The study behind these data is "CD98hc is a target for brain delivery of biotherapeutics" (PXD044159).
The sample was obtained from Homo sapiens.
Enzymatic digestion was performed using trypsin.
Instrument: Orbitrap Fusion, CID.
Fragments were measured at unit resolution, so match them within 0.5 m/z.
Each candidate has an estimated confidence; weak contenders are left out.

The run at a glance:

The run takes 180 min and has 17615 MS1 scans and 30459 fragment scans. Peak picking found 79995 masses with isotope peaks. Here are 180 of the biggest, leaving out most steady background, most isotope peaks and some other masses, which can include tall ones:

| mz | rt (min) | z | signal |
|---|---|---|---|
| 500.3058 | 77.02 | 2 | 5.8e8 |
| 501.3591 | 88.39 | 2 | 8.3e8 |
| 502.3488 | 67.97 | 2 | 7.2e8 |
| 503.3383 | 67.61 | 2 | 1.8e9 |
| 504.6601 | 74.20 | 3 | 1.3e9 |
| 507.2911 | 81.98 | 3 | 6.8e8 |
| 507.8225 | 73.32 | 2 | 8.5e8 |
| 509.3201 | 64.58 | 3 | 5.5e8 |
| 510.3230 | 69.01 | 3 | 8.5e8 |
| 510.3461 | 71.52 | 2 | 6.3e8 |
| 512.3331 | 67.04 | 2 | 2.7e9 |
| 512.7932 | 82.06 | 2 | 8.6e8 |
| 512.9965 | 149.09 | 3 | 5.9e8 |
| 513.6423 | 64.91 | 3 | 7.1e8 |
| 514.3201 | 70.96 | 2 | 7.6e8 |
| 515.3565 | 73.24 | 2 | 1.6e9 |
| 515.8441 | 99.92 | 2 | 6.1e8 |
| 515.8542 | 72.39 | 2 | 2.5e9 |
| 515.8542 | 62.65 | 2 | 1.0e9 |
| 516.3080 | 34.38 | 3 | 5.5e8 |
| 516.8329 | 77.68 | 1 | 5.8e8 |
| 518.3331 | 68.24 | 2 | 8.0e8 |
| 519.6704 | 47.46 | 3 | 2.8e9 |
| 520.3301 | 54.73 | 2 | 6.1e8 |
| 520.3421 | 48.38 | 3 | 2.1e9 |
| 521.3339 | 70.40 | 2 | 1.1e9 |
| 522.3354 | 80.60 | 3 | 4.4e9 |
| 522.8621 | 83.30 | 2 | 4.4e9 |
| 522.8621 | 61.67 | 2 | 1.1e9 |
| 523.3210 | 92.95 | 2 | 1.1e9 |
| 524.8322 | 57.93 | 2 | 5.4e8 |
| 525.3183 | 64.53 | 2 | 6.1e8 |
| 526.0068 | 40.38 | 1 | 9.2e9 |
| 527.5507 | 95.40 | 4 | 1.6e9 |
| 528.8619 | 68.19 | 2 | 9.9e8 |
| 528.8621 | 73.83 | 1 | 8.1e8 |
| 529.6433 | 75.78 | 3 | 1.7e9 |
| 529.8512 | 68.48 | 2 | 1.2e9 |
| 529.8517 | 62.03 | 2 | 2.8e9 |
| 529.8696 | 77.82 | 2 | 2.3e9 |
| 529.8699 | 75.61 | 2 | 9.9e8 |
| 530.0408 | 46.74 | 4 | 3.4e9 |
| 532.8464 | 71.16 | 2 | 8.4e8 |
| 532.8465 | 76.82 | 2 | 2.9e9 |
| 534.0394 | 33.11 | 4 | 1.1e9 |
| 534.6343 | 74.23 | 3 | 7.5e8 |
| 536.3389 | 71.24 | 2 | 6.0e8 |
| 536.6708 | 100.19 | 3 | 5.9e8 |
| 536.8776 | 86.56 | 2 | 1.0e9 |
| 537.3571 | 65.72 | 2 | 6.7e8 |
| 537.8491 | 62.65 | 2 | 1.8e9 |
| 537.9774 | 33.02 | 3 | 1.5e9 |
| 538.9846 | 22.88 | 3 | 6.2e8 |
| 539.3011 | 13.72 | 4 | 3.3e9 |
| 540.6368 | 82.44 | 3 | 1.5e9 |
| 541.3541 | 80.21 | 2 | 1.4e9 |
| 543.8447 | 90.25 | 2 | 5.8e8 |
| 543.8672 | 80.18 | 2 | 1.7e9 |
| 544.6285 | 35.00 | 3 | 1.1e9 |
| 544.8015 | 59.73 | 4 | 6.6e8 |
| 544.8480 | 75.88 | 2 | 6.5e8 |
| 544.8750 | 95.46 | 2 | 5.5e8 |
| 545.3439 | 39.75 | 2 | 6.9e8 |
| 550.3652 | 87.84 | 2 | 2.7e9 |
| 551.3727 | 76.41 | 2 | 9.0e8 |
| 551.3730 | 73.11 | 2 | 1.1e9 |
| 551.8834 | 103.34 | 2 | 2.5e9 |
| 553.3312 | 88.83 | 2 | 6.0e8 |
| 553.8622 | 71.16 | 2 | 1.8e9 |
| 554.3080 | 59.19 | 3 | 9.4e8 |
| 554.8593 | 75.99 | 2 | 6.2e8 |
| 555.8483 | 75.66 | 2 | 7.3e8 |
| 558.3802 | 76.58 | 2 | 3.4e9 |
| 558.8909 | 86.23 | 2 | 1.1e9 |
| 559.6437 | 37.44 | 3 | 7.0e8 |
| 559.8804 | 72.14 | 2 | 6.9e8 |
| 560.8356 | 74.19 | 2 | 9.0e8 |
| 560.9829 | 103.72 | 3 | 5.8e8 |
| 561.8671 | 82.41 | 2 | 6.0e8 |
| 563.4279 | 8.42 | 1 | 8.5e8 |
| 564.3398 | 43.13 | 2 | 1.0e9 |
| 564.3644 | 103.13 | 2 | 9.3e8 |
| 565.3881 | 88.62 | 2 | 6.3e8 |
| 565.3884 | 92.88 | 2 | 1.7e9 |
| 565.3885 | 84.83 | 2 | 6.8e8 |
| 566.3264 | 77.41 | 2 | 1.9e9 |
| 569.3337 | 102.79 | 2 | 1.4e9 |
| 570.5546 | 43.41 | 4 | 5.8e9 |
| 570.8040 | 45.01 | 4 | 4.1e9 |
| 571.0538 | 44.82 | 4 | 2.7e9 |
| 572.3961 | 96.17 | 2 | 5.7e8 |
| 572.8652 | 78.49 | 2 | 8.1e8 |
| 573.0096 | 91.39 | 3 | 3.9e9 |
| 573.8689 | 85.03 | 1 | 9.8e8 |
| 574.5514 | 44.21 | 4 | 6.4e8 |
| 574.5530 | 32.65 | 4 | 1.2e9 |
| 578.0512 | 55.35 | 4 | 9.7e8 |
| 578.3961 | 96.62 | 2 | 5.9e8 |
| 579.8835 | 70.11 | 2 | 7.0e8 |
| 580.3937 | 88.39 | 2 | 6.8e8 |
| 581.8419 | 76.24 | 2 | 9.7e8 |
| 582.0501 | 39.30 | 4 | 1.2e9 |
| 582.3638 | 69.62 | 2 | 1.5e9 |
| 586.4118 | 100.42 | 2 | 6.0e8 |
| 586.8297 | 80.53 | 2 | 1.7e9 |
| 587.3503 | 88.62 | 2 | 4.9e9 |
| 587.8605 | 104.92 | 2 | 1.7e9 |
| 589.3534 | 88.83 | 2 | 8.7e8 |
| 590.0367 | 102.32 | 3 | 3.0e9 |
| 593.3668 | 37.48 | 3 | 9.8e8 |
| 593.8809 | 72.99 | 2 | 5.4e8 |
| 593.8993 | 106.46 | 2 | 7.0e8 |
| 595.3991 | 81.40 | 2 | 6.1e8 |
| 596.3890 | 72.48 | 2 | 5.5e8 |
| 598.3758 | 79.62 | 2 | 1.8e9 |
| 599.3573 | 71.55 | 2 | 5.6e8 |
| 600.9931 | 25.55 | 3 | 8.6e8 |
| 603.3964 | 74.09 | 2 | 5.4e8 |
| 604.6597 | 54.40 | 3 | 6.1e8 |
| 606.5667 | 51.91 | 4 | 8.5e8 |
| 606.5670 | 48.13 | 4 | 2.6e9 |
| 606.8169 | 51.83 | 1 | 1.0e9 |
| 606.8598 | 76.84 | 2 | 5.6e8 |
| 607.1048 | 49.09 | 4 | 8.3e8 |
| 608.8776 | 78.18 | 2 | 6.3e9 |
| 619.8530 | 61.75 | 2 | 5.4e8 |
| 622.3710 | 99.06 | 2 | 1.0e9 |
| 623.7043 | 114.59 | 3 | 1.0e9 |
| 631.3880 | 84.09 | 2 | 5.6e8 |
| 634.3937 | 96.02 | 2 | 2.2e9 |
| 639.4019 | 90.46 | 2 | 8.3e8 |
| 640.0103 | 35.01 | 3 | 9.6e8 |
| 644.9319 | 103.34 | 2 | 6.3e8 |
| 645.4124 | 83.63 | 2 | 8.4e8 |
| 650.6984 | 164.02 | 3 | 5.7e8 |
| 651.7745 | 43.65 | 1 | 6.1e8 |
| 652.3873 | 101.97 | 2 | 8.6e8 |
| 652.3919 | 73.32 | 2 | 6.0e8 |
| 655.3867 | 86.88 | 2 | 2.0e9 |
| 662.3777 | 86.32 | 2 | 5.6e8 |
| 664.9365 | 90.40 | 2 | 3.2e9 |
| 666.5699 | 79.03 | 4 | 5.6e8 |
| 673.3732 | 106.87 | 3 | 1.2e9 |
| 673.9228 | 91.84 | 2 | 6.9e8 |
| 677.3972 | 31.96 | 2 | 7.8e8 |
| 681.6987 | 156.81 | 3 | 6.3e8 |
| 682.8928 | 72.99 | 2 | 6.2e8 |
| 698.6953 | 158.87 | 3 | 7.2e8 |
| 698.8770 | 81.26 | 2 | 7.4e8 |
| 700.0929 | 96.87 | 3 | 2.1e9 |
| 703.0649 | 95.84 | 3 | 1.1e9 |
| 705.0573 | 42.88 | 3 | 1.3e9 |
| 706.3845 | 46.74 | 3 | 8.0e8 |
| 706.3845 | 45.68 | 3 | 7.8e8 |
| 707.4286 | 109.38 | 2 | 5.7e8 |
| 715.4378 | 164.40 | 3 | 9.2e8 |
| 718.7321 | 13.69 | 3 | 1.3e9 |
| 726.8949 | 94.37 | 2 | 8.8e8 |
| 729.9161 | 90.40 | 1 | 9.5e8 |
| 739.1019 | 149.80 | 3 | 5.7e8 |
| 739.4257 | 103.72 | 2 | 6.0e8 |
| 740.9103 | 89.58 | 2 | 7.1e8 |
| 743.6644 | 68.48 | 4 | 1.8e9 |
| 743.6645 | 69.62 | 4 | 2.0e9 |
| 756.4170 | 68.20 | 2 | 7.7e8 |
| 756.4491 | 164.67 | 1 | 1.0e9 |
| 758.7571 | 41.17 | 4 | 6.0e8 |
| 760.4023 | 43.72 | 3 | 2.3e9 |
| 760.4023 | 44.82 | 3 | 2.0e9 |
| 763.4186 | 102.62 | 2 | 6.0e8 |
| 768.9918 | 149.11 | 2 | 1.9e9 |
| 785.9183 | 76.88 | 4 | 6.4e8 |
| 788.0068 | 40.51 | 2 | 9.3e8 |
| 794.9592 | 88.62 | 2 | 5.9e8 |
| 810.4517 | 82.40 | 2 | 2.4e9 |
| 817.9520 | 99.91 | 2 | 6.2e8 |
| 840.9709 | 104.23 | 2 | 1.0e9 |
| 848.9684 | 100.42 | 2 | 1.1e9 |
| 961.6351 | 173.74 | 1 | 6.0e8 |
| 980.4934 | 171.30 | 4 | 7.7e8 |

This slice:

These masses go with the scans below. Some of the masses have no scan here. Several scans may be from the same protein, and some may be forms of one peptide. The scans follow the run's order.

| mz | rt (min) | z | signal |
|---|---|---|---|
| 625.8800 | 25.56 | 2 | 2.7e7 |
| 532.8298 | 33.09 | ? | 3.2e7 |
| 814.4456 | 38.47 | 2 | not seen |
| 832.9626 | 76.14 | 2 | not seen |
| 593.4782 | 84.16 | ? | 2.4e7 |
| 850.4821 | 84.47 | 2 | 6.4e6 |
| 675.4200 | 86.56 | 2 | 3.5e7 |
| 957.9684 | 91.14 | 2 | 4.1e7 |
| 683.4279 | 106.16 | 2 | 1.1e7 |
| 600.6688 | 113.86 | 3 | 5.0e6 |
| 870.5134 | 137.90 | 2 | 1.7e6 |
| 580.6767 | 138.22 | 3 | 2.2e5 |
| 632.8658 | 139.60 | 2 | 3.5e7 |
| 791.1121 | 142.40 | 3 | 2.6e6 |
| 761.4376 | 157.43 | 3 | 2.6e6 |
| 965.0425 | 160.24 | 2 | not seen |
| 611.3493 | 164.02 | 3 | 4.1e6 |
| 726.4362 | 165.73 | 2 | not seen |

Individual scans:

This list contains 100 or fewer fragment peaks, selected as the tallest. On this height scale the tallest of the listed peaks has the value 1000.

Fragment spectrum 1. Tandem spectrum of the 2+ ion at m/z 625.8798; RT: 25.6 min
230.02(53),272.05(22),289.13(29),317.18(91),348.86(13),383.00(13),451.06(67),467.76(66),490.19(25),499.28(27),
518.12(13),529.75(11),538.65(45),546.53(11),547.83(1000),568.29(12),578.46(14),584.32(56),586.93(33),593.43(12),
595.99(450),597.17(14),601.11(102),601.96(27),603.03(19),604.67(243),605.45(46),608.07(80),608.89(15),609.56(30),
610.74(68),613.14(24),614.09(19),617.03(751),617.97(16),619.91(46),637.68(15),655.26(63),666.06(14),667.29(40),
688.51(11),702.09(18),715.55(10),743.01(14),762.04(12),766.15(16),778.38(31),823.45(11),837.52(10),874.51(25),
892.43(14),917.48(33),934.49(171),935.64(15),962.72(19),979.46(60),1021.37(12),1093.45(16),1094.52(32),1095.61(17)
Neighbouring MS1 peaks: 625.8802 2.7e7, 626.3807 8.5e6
Leading candidate: [+229.1629]-SPGLAPARPR
Certainty: very strong
Labelled peaks: 272.05 y2, 289.13 a1, 317.18 b1, 467.76 y9^2, 490.19 b8^2, 499.28 y4, 584.32 b4, 617.03 p-18^2, 655.26 b5, 667.29 y6, 917.48 y9-17, 934.49 y9, 935.64 y9 iso1, 979.46 b8

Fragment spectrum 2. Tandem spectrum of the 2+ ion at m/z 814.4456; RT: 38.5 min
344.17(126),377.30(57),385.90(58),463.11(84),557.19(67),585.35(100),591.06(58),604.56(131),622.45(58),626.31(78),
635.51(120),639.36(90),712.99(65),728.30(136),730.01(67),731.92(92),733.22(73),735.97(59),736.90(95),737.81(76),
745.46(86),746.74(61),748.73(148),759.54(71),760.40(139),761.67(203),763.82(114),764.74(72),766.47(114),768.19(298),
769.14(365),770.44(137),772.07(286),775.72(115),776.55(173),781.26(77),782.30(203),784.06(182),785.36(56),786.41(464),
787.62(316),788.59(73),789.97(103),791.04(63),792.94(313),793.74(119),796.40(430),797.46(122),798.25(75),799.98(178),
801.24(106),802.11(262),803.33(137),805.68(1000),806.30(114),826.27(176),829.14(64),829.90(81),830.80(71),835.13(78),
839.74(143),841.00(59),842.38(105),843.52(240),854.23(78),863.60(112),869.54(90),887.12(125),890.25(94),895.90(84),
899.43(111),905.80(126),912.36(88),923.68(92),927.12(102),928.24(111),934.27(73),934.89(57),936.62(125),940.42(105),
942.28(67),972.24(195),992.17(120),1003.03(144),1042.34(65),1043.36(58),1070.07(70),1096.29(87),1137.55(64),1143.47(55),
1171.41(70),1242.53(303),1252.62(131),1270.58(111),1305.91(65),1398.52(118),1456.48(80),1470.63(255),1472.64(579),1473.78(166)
Leading candidate: [+229.1629]-RAQAWC[+57.0215]YSK[+229.1629]
Certainty: very strong
Labelled peaks: 463.11 y2, 557.19 a3, 585.35 b3, 626.31 y3, 639.36 b4-17, 786.41 y4, 805.68 p-18^2, 842.38 b5, 972.24 y5, 1137.55 a7, 1171.41 y7, 1242.53 y8, 1252.62 b8

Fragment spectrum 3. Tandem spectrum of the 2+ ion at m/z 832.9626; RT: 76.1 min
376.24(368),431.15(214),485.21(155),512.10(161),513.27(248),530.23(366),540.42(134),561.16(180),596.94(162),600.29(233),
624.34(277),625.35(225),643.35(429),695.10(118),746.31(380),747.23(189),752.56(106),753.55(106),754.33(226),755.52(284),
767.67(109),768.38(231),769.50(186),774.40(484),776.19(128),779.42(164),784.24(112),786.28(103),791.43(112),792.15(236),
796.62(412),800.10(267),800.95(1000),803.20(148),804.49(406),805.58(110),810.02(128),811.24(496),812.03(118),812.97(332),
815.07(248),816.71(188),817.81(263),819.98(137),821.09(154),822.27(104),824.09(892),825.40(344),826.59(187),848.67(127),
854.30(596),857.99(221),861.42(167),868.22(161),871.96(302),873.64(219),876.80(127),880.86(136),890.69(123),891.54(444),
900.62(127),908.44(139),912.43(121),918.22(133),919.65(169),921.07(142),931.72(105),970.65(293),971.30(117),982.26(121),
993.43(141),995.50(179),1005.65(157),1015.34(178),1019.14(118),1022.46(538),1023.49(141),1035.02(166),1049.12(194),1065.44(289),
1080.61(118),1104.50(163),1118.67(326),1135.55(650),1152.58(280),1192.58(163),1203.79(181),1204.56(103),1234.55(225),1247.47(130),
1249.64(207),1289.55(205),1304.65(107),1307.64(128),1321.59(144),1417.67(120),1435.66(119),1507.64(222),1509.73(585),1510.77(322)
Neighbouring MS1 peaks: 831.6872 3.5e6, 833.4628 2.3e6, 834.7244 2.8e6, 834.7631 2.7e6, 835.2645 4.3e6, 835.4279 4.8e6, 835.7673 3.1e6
Leading candidate: [+229.1629]-NSVLMSGFSHK[+229.1629]
Certainty: very strong
Labelled peaks: 376.24 y1, 431.15 b2, 513.27 y2 or b3-17, 530.23 b3, 600.29 y3, 643.35 b4, 774.40 b5, 804.49 y5, 805.58 y5 iso1, 824.09 p-18^2, 861.42 b6, 891.54 y6, 1022.46 y7, 1023.49 y7 iso1, 1065.44 b8, 1135.55 y8, 1152.58 b9, 1234.55 y9, 1289.55 b10, 1304.65 y10-17, 1321.59 y10

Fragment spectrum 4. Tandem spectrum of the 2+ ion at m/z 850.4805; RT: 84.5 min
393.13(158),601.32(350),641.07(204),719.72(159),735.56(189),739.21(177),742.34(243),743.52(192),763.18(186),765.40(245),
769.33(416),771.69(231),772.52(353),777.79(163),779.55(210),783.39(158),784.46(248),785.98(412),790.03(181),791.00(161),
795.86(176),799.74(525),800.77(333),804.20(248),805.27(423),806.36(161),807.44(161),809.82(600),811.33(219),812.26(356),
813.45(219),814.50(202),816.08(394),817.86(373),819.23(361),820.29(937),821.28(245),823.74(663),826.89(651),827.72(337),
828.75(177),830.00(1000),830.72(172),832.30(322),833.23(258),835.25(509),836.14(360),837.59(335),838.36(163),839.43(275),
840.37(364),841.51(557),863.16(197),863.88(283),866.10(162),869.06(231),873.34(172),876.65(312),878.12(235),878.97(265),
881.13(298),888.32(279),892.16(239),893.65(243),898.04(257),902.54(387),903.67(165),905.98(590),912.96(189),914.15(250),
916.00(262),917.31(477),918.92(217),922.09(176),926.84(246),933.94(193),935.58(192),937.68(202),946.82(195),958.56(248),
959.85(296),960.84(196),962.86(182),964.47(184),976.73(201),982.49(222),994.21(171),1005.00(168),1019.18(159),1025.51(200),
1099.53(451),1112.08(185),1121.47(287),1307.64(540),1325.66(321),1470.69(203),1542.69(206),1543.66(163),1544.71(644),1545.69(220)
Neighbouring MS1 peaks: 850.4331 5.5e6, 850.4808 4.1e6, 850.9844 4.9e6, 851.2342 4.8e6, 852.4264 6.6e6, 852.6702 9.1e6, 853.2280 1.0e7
Leading candidate: [+229.1629]-YWYK[+229.1629]PEISR
Certainty: strong
Labelled peaks: 393.13 b1, 601.32 y5, 742.34 b3, 841.51 p-18^2, 958.56 y6, 1099.53 b4, 1121.47 y7, 1307.64 y8, 1325.66 b6

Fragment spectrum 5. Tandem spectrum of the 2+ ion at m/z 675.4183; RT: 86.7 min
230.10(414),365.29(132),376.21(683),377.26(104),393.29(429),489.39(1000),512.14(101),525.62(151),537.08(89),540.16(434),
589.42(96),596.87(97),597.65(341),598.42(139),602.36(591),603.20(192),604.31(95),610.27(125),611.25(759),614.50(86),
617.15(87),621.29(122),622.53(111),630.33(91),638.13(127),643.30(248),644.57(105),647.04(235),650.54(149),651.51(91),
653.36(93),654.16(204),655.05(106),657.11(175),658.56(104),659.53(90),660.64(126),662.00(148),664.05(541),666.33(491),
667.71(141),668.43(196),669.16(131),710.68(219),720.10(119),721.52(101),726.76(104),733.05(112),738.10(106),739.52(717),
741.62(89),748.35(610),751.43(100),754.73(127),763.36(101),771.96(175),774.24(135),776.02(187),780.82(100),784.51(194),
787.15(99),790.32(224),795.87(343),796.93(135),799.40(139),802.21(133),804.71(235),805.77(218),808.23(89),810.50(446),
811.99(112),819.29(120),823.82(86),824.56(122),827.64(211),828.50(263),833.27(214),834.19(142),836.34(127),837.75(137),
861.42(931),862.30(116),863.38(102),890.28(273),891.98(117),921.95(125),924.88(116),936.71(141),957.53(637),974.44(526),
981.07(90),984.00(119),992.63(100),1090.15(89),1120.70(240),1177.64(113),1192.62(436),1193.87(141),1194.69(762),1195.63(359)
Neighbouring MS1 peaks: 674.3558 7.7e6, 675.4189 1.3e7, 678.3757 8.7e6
Leading candidate: [+229.1629]-YFAHIIK[+229.1629]
Certainty: very strong
Labelled peaks: 376.21 y1, 377.26 y1 iso1, 393.29 b1, 489.39 y2, 540.16 b2, 602.36 y3, 603.20 y3 iso1, 611.25 b3, 666.33 p-18^2, 739.52 y4, 748.35 b4, 810.50 y5, 861.42 b5, 862.30 b5 iso1, 957.53 y6, 974.44 b6

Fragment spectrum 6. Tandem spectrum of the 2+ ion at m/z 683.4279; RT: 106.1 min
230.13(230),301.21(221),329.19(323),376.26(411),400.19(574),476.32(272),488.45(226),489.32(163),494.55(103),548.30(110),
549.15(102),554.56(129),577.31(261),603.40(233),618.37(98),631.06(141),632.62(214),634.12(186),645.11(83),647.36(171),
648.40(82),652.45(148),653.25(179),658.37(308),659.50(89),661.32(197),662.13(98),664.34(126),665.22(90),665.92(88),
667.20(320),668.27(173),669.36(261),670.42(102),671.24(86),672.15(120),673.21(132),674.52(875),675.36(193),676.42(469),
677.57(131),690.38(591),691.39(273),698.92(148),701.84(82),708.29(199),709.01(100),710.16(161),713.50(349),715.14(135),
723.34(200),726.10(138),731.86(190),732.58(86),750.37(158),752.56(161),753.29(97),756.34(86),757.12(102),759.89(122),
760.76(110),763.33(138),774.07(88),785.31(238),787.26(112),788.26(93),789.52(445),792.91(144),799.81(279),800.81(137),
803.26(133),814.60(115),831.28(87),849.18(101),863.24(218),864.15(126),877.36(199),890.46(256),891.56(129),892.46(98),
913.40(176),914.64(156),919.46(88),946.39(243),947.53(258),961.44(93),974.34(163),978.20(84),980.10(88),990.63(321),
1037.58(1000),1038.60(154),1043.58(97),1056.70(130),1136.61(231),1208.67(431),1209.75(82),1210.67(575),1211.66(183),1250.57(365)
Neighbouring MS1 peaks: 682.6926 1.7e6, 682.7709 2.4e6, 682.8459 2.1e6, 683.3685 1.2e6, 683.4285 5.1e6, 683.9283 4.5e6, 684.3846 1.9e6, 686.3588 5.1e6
Leading candidate: [+229.1629]-VFTVSNIK[+229.1629]
Certainty: very strong
Labelled peaks: 301.21 a1, 329.19 b1, 376.26 y1, 476.32 b2, 489.32 y2, 577.31 b3, 603.40 y3, 658.37 b4-18, 659.50 b4-18 iso1, 674.52 p-18^2, 676.42 b4, 677.57 b4 iso1, 690.38 y4, 691.39 y4 iso1, 789.52 y5, 890.46 y6, 891.56 y6 iso1, 990.63 b7, 1037.58 y7, 1038.60 y7 iso1

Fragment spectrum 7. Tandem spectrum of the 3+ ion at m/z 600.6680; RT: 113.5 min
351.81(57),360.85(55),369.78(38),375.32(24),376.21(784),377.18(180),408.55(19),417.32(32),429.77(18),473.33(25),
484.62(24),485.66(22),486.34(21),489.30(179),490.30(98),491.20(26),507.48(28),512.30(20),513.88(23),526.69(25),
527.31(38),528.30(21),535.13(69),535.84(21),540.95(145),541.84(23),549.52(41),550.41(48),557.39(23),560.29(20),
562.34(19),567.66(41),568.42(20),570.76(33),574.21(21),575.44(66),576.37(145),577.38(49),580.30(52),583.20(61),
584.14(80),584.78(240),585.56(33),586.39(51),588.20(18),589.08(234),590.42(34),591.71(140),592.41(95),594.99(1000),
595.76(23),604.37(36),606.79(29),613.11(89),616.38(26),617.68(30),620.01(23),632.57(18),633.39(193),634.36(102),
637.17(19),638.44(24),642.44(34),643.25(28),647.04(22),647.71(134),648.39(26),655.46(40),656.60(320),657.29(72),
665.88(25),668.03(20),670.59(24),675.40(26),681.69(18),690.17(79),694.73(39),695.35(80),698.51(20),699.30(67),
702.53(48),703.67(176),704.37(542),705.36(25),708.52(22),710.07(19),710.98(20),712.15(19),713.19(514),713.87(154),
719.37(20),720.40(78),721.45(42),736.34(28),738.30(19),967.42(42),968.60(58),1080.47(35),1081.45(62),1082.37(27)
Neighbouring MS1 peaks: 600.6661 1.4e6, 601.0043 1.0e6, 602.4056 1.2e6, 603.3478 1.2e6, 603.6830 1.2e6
Leading candidate: YVHYFSGLLSGSIK[+229.1629]
Certainty: very strong
Labelled peaks: 376.21 y1, 377.18 y1 iso1, 489.30 y2, 540.95 b9^2, 576.37 y3, 577.38 y3 iso1, 584.78 b10^2, 594.99 p-18^3, 613.11 b11^2, 616.38 y4-17, 633.39 y4, 634.36 y4 iso1, 656.60 b12^2, 713.19 b13^2, 720.40 y5, 721.45 y5 iso1, 967.42 b8, 1080.47 b9

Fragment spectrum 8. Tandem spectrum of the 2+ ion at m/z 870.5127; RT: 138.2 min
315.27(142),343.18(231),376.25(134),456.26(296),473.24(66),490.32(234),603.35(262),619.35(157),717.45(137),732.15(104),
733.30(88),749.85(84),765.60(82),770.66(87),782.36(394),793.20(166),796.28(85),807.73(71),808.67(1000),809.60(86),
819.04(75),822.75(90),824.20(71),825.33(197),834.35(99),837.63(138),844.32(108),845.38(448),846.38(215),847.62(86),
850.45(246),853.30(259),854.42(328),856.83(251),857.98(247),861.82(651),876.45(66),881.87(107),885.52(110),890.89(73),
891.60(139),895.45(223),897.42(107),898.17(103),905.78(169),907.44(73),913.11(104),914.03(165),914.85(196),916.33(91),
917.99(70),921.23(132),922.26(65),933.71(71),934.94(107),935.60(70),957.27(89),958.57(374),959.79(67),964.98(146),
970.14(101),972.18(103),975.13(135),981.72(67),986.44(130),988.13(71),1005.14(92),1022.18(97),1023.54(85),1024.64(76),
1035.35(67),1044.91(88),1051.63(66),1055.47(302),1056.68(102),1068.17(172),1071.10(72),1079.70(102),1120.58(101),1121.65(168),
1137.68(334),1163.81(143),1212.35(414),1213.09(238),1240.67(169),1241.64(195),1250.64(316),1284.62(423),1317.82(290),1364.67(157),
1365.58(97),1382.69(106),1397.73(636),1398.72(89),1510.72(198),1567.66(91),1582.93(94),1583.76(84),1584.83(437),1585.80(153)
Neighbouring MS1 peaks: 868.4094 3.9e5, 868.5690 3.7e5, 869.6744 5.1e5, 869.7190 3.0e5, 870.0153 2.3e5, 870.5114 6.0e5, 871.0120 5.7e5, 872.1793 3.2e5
Leading candidate: [+229.1629]-ILFNQLYENK[+229.1629]
Certainty: very strong
Labelled peaks: 315.27 a1, 343.18 b1, 376.25 y1, 456.26 b2, 473.24 y2-17, 490.32 y2, 603.35 b3, 619.35 y3, 717.45 b4, 782.36 y4, 845.38 b5, 846.38 b5 iso1, 861.82 p-18^2, 895.45 y5, 958.57 b6, 1023.54 y6, 1121.65 b7, 1137.68 y7, 1250.64 b8, 1284.62 y8, 1364.67 b9, 1365.58 b9 iso1, 1397.73 y9, 1398.72 y9 iso1

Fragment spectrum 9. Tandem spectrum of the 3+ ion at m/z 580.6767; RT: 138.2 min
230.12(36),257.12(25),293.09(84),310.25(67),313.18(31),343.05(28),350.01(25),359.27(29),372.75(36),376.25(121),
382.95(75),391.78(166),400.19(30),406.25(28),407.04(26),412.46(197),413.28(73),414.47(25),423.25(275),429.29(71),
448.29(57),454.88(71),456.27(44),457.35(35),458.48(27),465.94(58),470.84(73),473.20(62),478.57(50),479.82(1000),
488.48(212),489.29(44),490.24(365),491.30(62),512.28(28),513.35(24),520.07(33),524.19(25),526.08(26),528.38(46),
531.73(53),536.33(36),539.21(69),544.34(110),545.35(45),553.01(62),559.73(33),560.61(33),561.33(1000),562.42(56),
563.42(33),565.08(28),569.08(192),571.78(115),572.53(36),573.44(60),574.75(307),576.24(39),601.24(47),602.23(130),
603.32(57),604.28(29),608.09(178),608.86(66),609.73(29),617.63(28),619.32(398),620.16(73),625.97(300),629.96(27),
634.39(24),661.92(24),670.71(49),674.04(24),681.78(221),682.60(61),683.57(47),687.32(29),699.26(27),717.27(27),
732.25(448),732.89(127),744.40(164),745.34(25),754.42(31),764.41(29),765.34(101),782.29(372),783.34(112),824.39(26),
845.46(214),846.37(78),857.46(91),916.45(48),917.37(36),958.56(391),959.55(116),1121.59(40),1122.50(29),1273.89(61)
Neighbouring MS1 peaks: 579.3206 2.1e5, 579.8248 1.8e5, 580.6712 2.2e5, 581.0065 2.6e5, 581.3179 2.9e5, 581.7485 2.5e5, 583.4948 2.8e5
The same neutral mass as scan 8, in a different charge state and at about the same time. Shared peaks include that scan's b2, b5, b6, b7, y1, y2, y3 and y4.
Leading candidate: [+229.1629]-ILFNQLYENK[+229.1629]
Certainty: very strong
Labelled peaks: 376.25 y1, 391.78 y4^2, 423.25 b5^2, 448.29 y5^2, 456.27 b2, 473.20 y2-17, 479.82 b6^2, 490.24 y2, 491.30 y2 iso1, 512.28 y6^2, 561.33 b7^2, 569.08 y7^2, 574.75 p-18^3, 602.23 y3-17, 619.32 y3, 620.16 y3 iso1, 625.97 b8^2, 764.41 y4-18, 765.34 y4-17, 782.29 y4, 783.34 y4 iso1, 845.46 b5, 846.37 b5 iso1, 958.56 b6, 959.55 b6 iso1, 1121.59 b7, 1122.50 b7 iso1

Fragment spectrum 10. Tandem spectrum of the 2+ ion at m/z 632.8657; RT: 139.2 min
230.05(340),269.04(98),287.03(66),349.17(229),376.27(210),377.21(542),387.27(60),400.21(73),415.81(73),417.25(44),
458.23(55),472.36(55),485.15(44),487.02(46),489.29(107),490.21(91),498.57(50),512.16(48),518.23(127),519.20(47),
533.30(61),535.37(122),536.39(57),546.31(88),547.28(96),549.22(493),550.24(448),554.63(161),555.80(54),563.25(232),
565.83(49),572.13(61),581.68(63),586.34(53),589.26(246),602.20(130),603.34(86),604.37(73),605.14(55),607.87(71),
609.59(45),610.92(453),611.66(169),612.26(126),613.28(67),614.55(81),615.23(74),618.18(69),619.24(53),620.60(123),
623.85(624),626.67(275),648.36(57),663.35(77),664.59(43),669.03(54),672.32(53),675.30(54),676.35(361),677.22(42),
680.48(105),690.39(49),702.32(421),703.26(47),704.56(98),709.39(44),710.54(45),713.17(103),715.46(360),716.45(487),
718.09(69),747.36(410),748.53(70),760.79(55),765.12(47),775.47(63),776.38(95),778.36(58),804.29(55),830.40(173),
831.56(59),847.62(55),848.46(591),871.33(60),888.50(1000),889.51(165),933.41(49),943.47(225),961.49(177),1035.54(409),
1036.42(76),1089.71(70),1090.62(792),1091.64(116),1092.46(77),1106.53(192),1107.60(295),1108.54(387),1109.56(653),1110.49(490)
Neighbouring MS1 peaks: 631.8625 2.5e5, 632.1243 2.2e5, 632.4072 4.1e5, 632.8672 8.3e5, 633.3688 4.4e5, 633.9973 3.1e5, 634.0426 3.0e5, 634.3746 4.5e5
Leading candidate: [+229.1629]-FLLDGAPFR
Certainty: moderate
Labelled peaks: 349.17 a1, 377.21 b1, 547.28 y5, 623.85 p-18^2, 888.50 y8, 889.51 y8 iso1, 943.47 b7, 1090.62 b8, 1091.64 b8 iso1

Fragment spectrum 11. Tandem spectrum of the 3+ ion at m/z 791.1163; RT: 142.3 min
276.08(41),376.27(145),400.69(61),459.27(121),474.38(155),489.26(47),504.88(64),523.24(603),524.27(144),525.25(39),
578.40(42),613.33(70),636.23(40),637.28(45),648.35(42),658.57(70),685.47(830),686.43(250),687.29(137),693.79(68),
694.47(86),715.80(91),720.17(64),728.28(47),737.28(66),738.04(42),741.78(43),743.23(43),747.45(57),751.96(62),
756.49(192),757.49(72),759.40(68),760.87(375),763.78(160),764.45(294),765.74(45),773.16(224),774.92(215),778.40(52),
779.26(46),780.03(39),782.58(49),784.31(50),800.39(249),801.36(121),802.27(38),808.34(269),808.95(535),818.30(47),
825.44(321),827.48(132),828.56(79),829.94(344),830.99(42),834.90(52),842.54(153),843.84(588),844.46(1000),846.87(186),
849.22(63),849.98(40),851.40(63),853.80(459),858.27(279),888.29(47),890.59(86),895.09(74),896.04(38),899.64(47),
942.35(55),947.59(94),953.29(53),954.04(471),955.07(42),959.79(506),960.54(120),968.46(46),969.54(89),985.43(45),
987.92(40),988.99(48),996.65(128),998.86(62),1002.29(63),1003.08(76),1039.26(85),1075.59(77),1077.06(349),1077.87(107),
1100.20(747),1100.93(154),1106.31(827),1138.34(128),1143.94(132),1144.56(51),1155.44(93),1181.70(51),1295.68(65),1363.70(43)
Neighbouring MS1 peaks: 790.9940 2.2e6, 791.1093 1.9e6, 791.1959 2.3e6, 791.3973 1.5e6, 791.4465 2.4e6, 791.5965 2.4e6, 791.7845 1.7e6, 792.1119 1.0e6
Leading candidate: [+229.1629]-VGADLSHVFC[+57.0215]ASAAAPVIK[+229.1629]
Certainty: moderate
Labelled peaks: 376.27 y1, 489.26 y2, 578.40 b9^2, 658.57 b10^2, 685.47 y4 or b5, 756.49 y5, 757.49 y5 iso1, 763.78 b13-18^2, 773.16 b13^2, 800.39 y13^2, 808.34 b14^2, 827.48 y6, 828.56 y6 iso1, 843.84 b15^2 or y14^2, 1155.44 b9, 1363.70 y11

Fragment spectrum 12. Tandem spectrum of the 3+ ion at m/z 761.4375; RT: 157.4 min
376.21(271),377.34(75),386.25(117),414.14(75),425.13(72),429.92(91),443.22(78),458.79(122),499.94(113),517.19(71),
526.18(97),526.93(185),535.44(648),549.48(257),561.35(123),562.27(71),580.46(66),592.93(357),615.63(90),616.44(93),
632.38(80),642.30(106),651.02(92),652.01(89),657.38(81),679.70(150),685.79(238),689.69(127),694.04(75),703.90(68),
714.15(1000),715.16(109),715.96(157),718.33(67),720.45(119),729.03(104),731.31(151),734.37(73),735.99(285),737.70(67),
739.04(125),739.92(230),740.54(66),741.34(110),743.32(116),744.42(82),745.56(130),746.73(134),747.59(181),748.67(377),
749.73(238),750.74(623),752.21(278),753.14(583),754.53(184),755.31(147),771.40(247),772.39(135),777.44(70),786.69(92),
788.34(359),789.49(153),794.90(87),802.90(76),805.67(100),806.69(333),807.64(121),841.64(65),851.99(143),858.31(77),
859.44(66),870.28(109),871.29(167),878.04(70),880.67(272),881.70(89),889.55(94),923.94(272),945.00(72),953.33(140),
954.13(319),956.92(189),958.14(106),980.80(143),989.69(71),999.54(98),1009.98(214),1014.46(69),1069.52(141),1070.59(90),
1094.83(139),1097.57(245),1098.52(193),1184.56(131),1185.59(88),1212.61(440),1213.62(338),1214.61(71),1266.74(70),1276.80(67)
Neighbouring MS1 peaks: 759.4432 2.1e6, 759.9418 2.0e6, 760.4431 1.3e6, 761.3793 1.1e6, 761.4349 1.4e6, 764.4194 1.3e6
Leading candidate: [+229.1629]-LQSVMPLVDPNSPINAK[+229.1629] as its M+1 isotope
Certainty: very strong
Labelled peaks: 376.21 y1, 377.34 y1 iso1, 535.44 y8^2, 549.48 b8^2, 561.35 y3, 592.93 y9^2, 642.30 y10^2, 657.38 b4, 747.59 y12^2, 771.40 y5, 772.39 y5 iso1, 788.34 b5, 789.49 b5 iso1, 858.31 y6, 1069.52 y8, 1070.59 y8 iso1, 1097.57 b8, 1098.52 b8 iso1, 1184.56 y9, 1185.59 y9 iso1, 1212.61 b9, 1213.62 b9 iso1

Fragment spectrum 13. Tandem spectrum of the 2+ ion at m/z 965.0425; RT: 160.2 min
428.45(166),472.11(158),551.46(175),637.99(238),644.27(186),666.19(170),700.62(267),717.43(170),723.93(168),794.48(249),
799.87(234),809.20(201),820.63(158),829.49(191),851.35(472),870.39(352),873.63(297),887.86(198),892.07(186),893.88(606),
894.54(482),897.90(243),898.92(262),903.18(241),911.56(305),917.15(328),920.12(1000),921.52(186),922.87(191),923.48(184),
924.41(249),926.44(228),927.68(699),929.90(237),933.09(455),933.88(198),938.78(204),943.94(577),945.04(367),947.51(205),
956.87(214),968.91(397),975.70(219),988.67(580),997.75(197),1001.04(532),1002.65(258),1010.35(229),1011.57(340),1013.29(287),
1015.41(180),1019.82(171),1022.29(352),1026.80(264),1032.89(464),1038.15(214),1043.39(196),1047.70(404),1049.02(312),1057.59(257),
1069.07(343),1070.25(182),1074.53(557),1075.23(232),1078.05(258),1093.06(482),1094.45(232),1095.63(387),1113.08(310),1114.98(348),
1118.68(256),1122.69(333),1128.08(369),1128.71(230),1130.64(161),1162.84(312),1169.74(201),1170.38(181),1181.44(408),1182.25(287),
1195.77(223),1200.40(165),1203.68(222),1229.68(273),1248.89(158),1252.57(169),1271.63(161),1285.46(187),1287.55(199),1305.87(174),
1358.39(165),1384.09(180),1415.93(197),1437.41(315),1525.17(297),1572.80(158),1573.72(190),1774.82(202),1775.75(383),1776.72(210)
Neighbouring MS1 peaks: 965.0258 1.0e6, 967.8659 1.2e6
Leading candidate: no reliable match

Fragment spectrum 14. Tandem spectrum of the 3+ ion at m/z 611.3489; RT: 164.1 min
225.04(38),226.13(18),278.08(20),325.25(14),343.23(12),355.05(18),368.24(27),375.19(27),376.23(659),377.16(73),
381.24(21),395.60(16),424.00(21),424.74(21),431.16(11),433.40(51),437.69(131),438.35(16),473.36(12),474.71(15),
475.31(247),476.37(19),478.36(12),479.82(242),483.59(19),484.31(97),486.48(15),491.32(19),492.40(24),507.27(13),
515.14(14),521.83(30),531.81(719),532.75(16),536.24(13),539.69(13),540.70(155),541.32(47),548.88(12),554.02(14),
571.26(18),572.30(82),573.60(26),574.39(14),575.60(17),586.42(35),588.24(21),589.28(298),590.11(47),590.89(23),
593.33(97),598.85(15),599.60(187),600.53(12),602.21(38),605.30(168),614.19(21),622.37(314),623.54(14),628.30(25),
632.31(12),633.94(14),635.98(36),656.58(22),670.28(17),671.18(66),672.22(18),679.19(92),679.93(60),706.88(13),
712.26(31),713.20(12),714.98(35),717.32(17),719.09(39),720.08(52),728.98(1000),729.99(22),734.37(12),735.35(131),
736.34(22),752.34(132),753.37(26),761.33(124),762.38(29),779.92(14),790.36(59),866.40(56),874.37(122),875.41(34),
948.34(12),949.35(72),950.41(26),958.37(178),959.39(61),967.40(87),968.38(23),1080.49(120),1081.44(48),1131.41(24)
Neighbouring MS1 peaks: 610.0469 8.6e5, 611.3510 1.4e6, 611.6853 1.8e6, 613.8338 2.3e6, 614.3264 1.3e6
Leading candidate: [+229.1629]-VENFFTLYNVK[+229.1629]
Certainty: very strong
Labelled peaks: 376.23 y1, 377.16 y1 iso1, 475.31 y2 or b6-18^2, 531.81 b7-18^2, 540.70 b7^2, 572.30 b3 or y3-17, 589.28 y3, 590.11 y3 iso1, 605.30 p-18^3, 622.37 b8^2, 728.98 b10^2, 735.35 y4-17, 736.34 y4-17 iso1, 752.34 y4, 753.37 y4 iso1, 866.40 b5, 967.40 b6, 968.38 b6 iso1, 1080.49 b7, 1081.44 b7 iso1

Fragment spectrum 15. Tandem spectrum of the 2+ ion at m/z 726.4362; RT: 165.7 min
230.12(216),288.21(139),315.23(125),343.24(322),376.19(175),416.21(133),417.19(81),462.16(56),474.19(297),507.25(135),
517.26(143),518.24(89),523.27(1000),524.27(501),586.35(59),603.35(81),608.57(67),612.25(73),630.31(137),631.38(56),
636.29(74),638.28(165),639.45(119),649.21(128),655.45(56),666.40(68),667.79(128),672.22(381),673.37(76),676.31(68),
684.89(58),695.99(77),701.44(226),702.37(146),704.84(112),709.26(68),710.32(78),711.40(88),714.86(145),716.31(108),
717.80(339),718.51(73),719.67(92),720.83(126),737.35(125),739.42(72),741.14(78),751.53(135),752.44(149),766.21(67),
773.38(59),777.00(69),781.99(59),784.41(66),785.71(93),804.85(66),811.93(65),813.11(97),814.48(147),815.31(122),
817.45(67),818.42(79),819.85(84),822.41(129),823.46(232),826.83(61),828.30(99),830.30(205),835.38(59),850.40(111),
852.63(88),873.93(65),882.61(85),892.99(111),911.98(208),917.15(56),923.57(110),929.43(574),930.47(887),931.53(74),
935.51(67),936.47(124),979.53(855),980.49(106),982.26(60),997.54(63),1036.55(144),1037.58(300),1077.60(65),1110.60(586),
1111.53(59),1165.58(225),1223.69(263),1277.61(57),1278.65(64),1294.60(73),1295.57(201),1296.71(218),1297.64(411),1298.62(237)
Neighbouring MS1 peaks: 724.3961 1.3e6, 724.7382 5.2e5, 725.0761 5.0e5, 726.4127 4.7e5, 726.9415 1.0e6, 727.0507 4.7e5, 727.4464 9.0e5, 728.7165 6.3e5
Leading candidate: [+229.1629]-WTLALDFK[+229.1629]
Certainty: very strong
Labelled peaks: 376.19 y1, 416.21 b1, 517.26 b2, 523.27 y2, 612.25 b3-18, 630.31 b3, 631.38 b3 iso1, 638.28 y3, 701.44 b4, 717.80 p-18^2, 751.53 y4, 814.48 b5, 822.41 y5, 929.43 b6, 935.51 y6, 1036.55 y7

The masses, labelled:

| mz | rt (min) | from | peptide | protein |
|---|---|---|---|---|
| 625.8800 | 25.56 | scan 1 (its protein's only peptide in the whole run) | [+229.1629]-SPGLAPARPR | EGFL7 (rests on one peptide) |
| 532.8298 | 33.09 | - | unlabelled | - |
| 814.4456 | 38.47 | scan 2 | [+229.1629]-RAQAWC[+57.0215]YSK[+229.1629] | RAB7A |
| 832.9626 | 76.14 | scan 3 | [+229.1629]-NSVLMSGFSHK[+229.1629] | AMPD2 |
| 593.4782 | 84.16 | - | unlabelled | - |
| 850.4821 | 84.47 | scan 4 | [+229.1629]-YWYK[+229.1629]PEISR | TNS1 |
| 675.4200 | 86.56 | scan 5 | [+229.1629]-YFAHIIK[+229.1629] | AMPD2 |
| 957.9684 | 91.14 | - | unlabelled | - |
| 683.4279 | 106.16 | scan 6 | [+229.1629]-VFTVSNIK[+229.1629] | SV2B |
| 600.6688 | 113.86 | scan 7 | YVHYFSGLLSGSIK[+229.1629] | TNS1 |
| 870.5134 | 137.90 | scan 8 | [+229.1629]-ILFNQLYENK[+229.1629] | DOCK1 |
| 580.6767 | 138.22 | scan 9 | [+229.1629]-ILFNQLYENK[+229.1629] | DOCK1 |
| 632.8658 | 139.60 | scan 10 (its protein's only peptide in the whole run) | [+229.1629]-FLLDGAPFR (uncertain) | GLB1L, if the peptide is right (rests on one peptide) |
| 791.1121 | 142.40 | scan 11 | [+229.1629]-VGADLSHVFC[+57.0215]ASAAAPVIK[+229.1629] (uncertain) | NAXD, if the peptide is right |
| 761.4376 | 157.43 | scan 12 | [+229.1629]-LQSVMPLVDPNSPINAK[+229.1629] as its M+1 isotope | FRY |
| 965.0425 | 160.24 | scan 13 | unlabelled | - |
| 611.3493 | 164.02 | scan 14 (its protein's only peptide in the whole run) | [+229.1629]-VENFFTLYNVK[+229.1629] | TRAPPC10 (rests on one peptide) |
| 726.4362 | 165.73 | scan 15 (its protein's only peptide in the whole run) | [+229.1629]-WTLALDFK[+229.1629] | PTH1R (rests on one peptide) |

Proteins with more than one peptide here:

- Scans 3 and 5: 2 peptides of AMP deaminase 2 (AMPD2, Q01433). These scans cover residues 463-469 and 746-756 of its 825 residues.
- Scans 4 and 7: 2 peptides of Tensin-1 (TNS1, Q9HBL0). These scans cover residues 290-303 and 1566-1574 of its 1839 residues.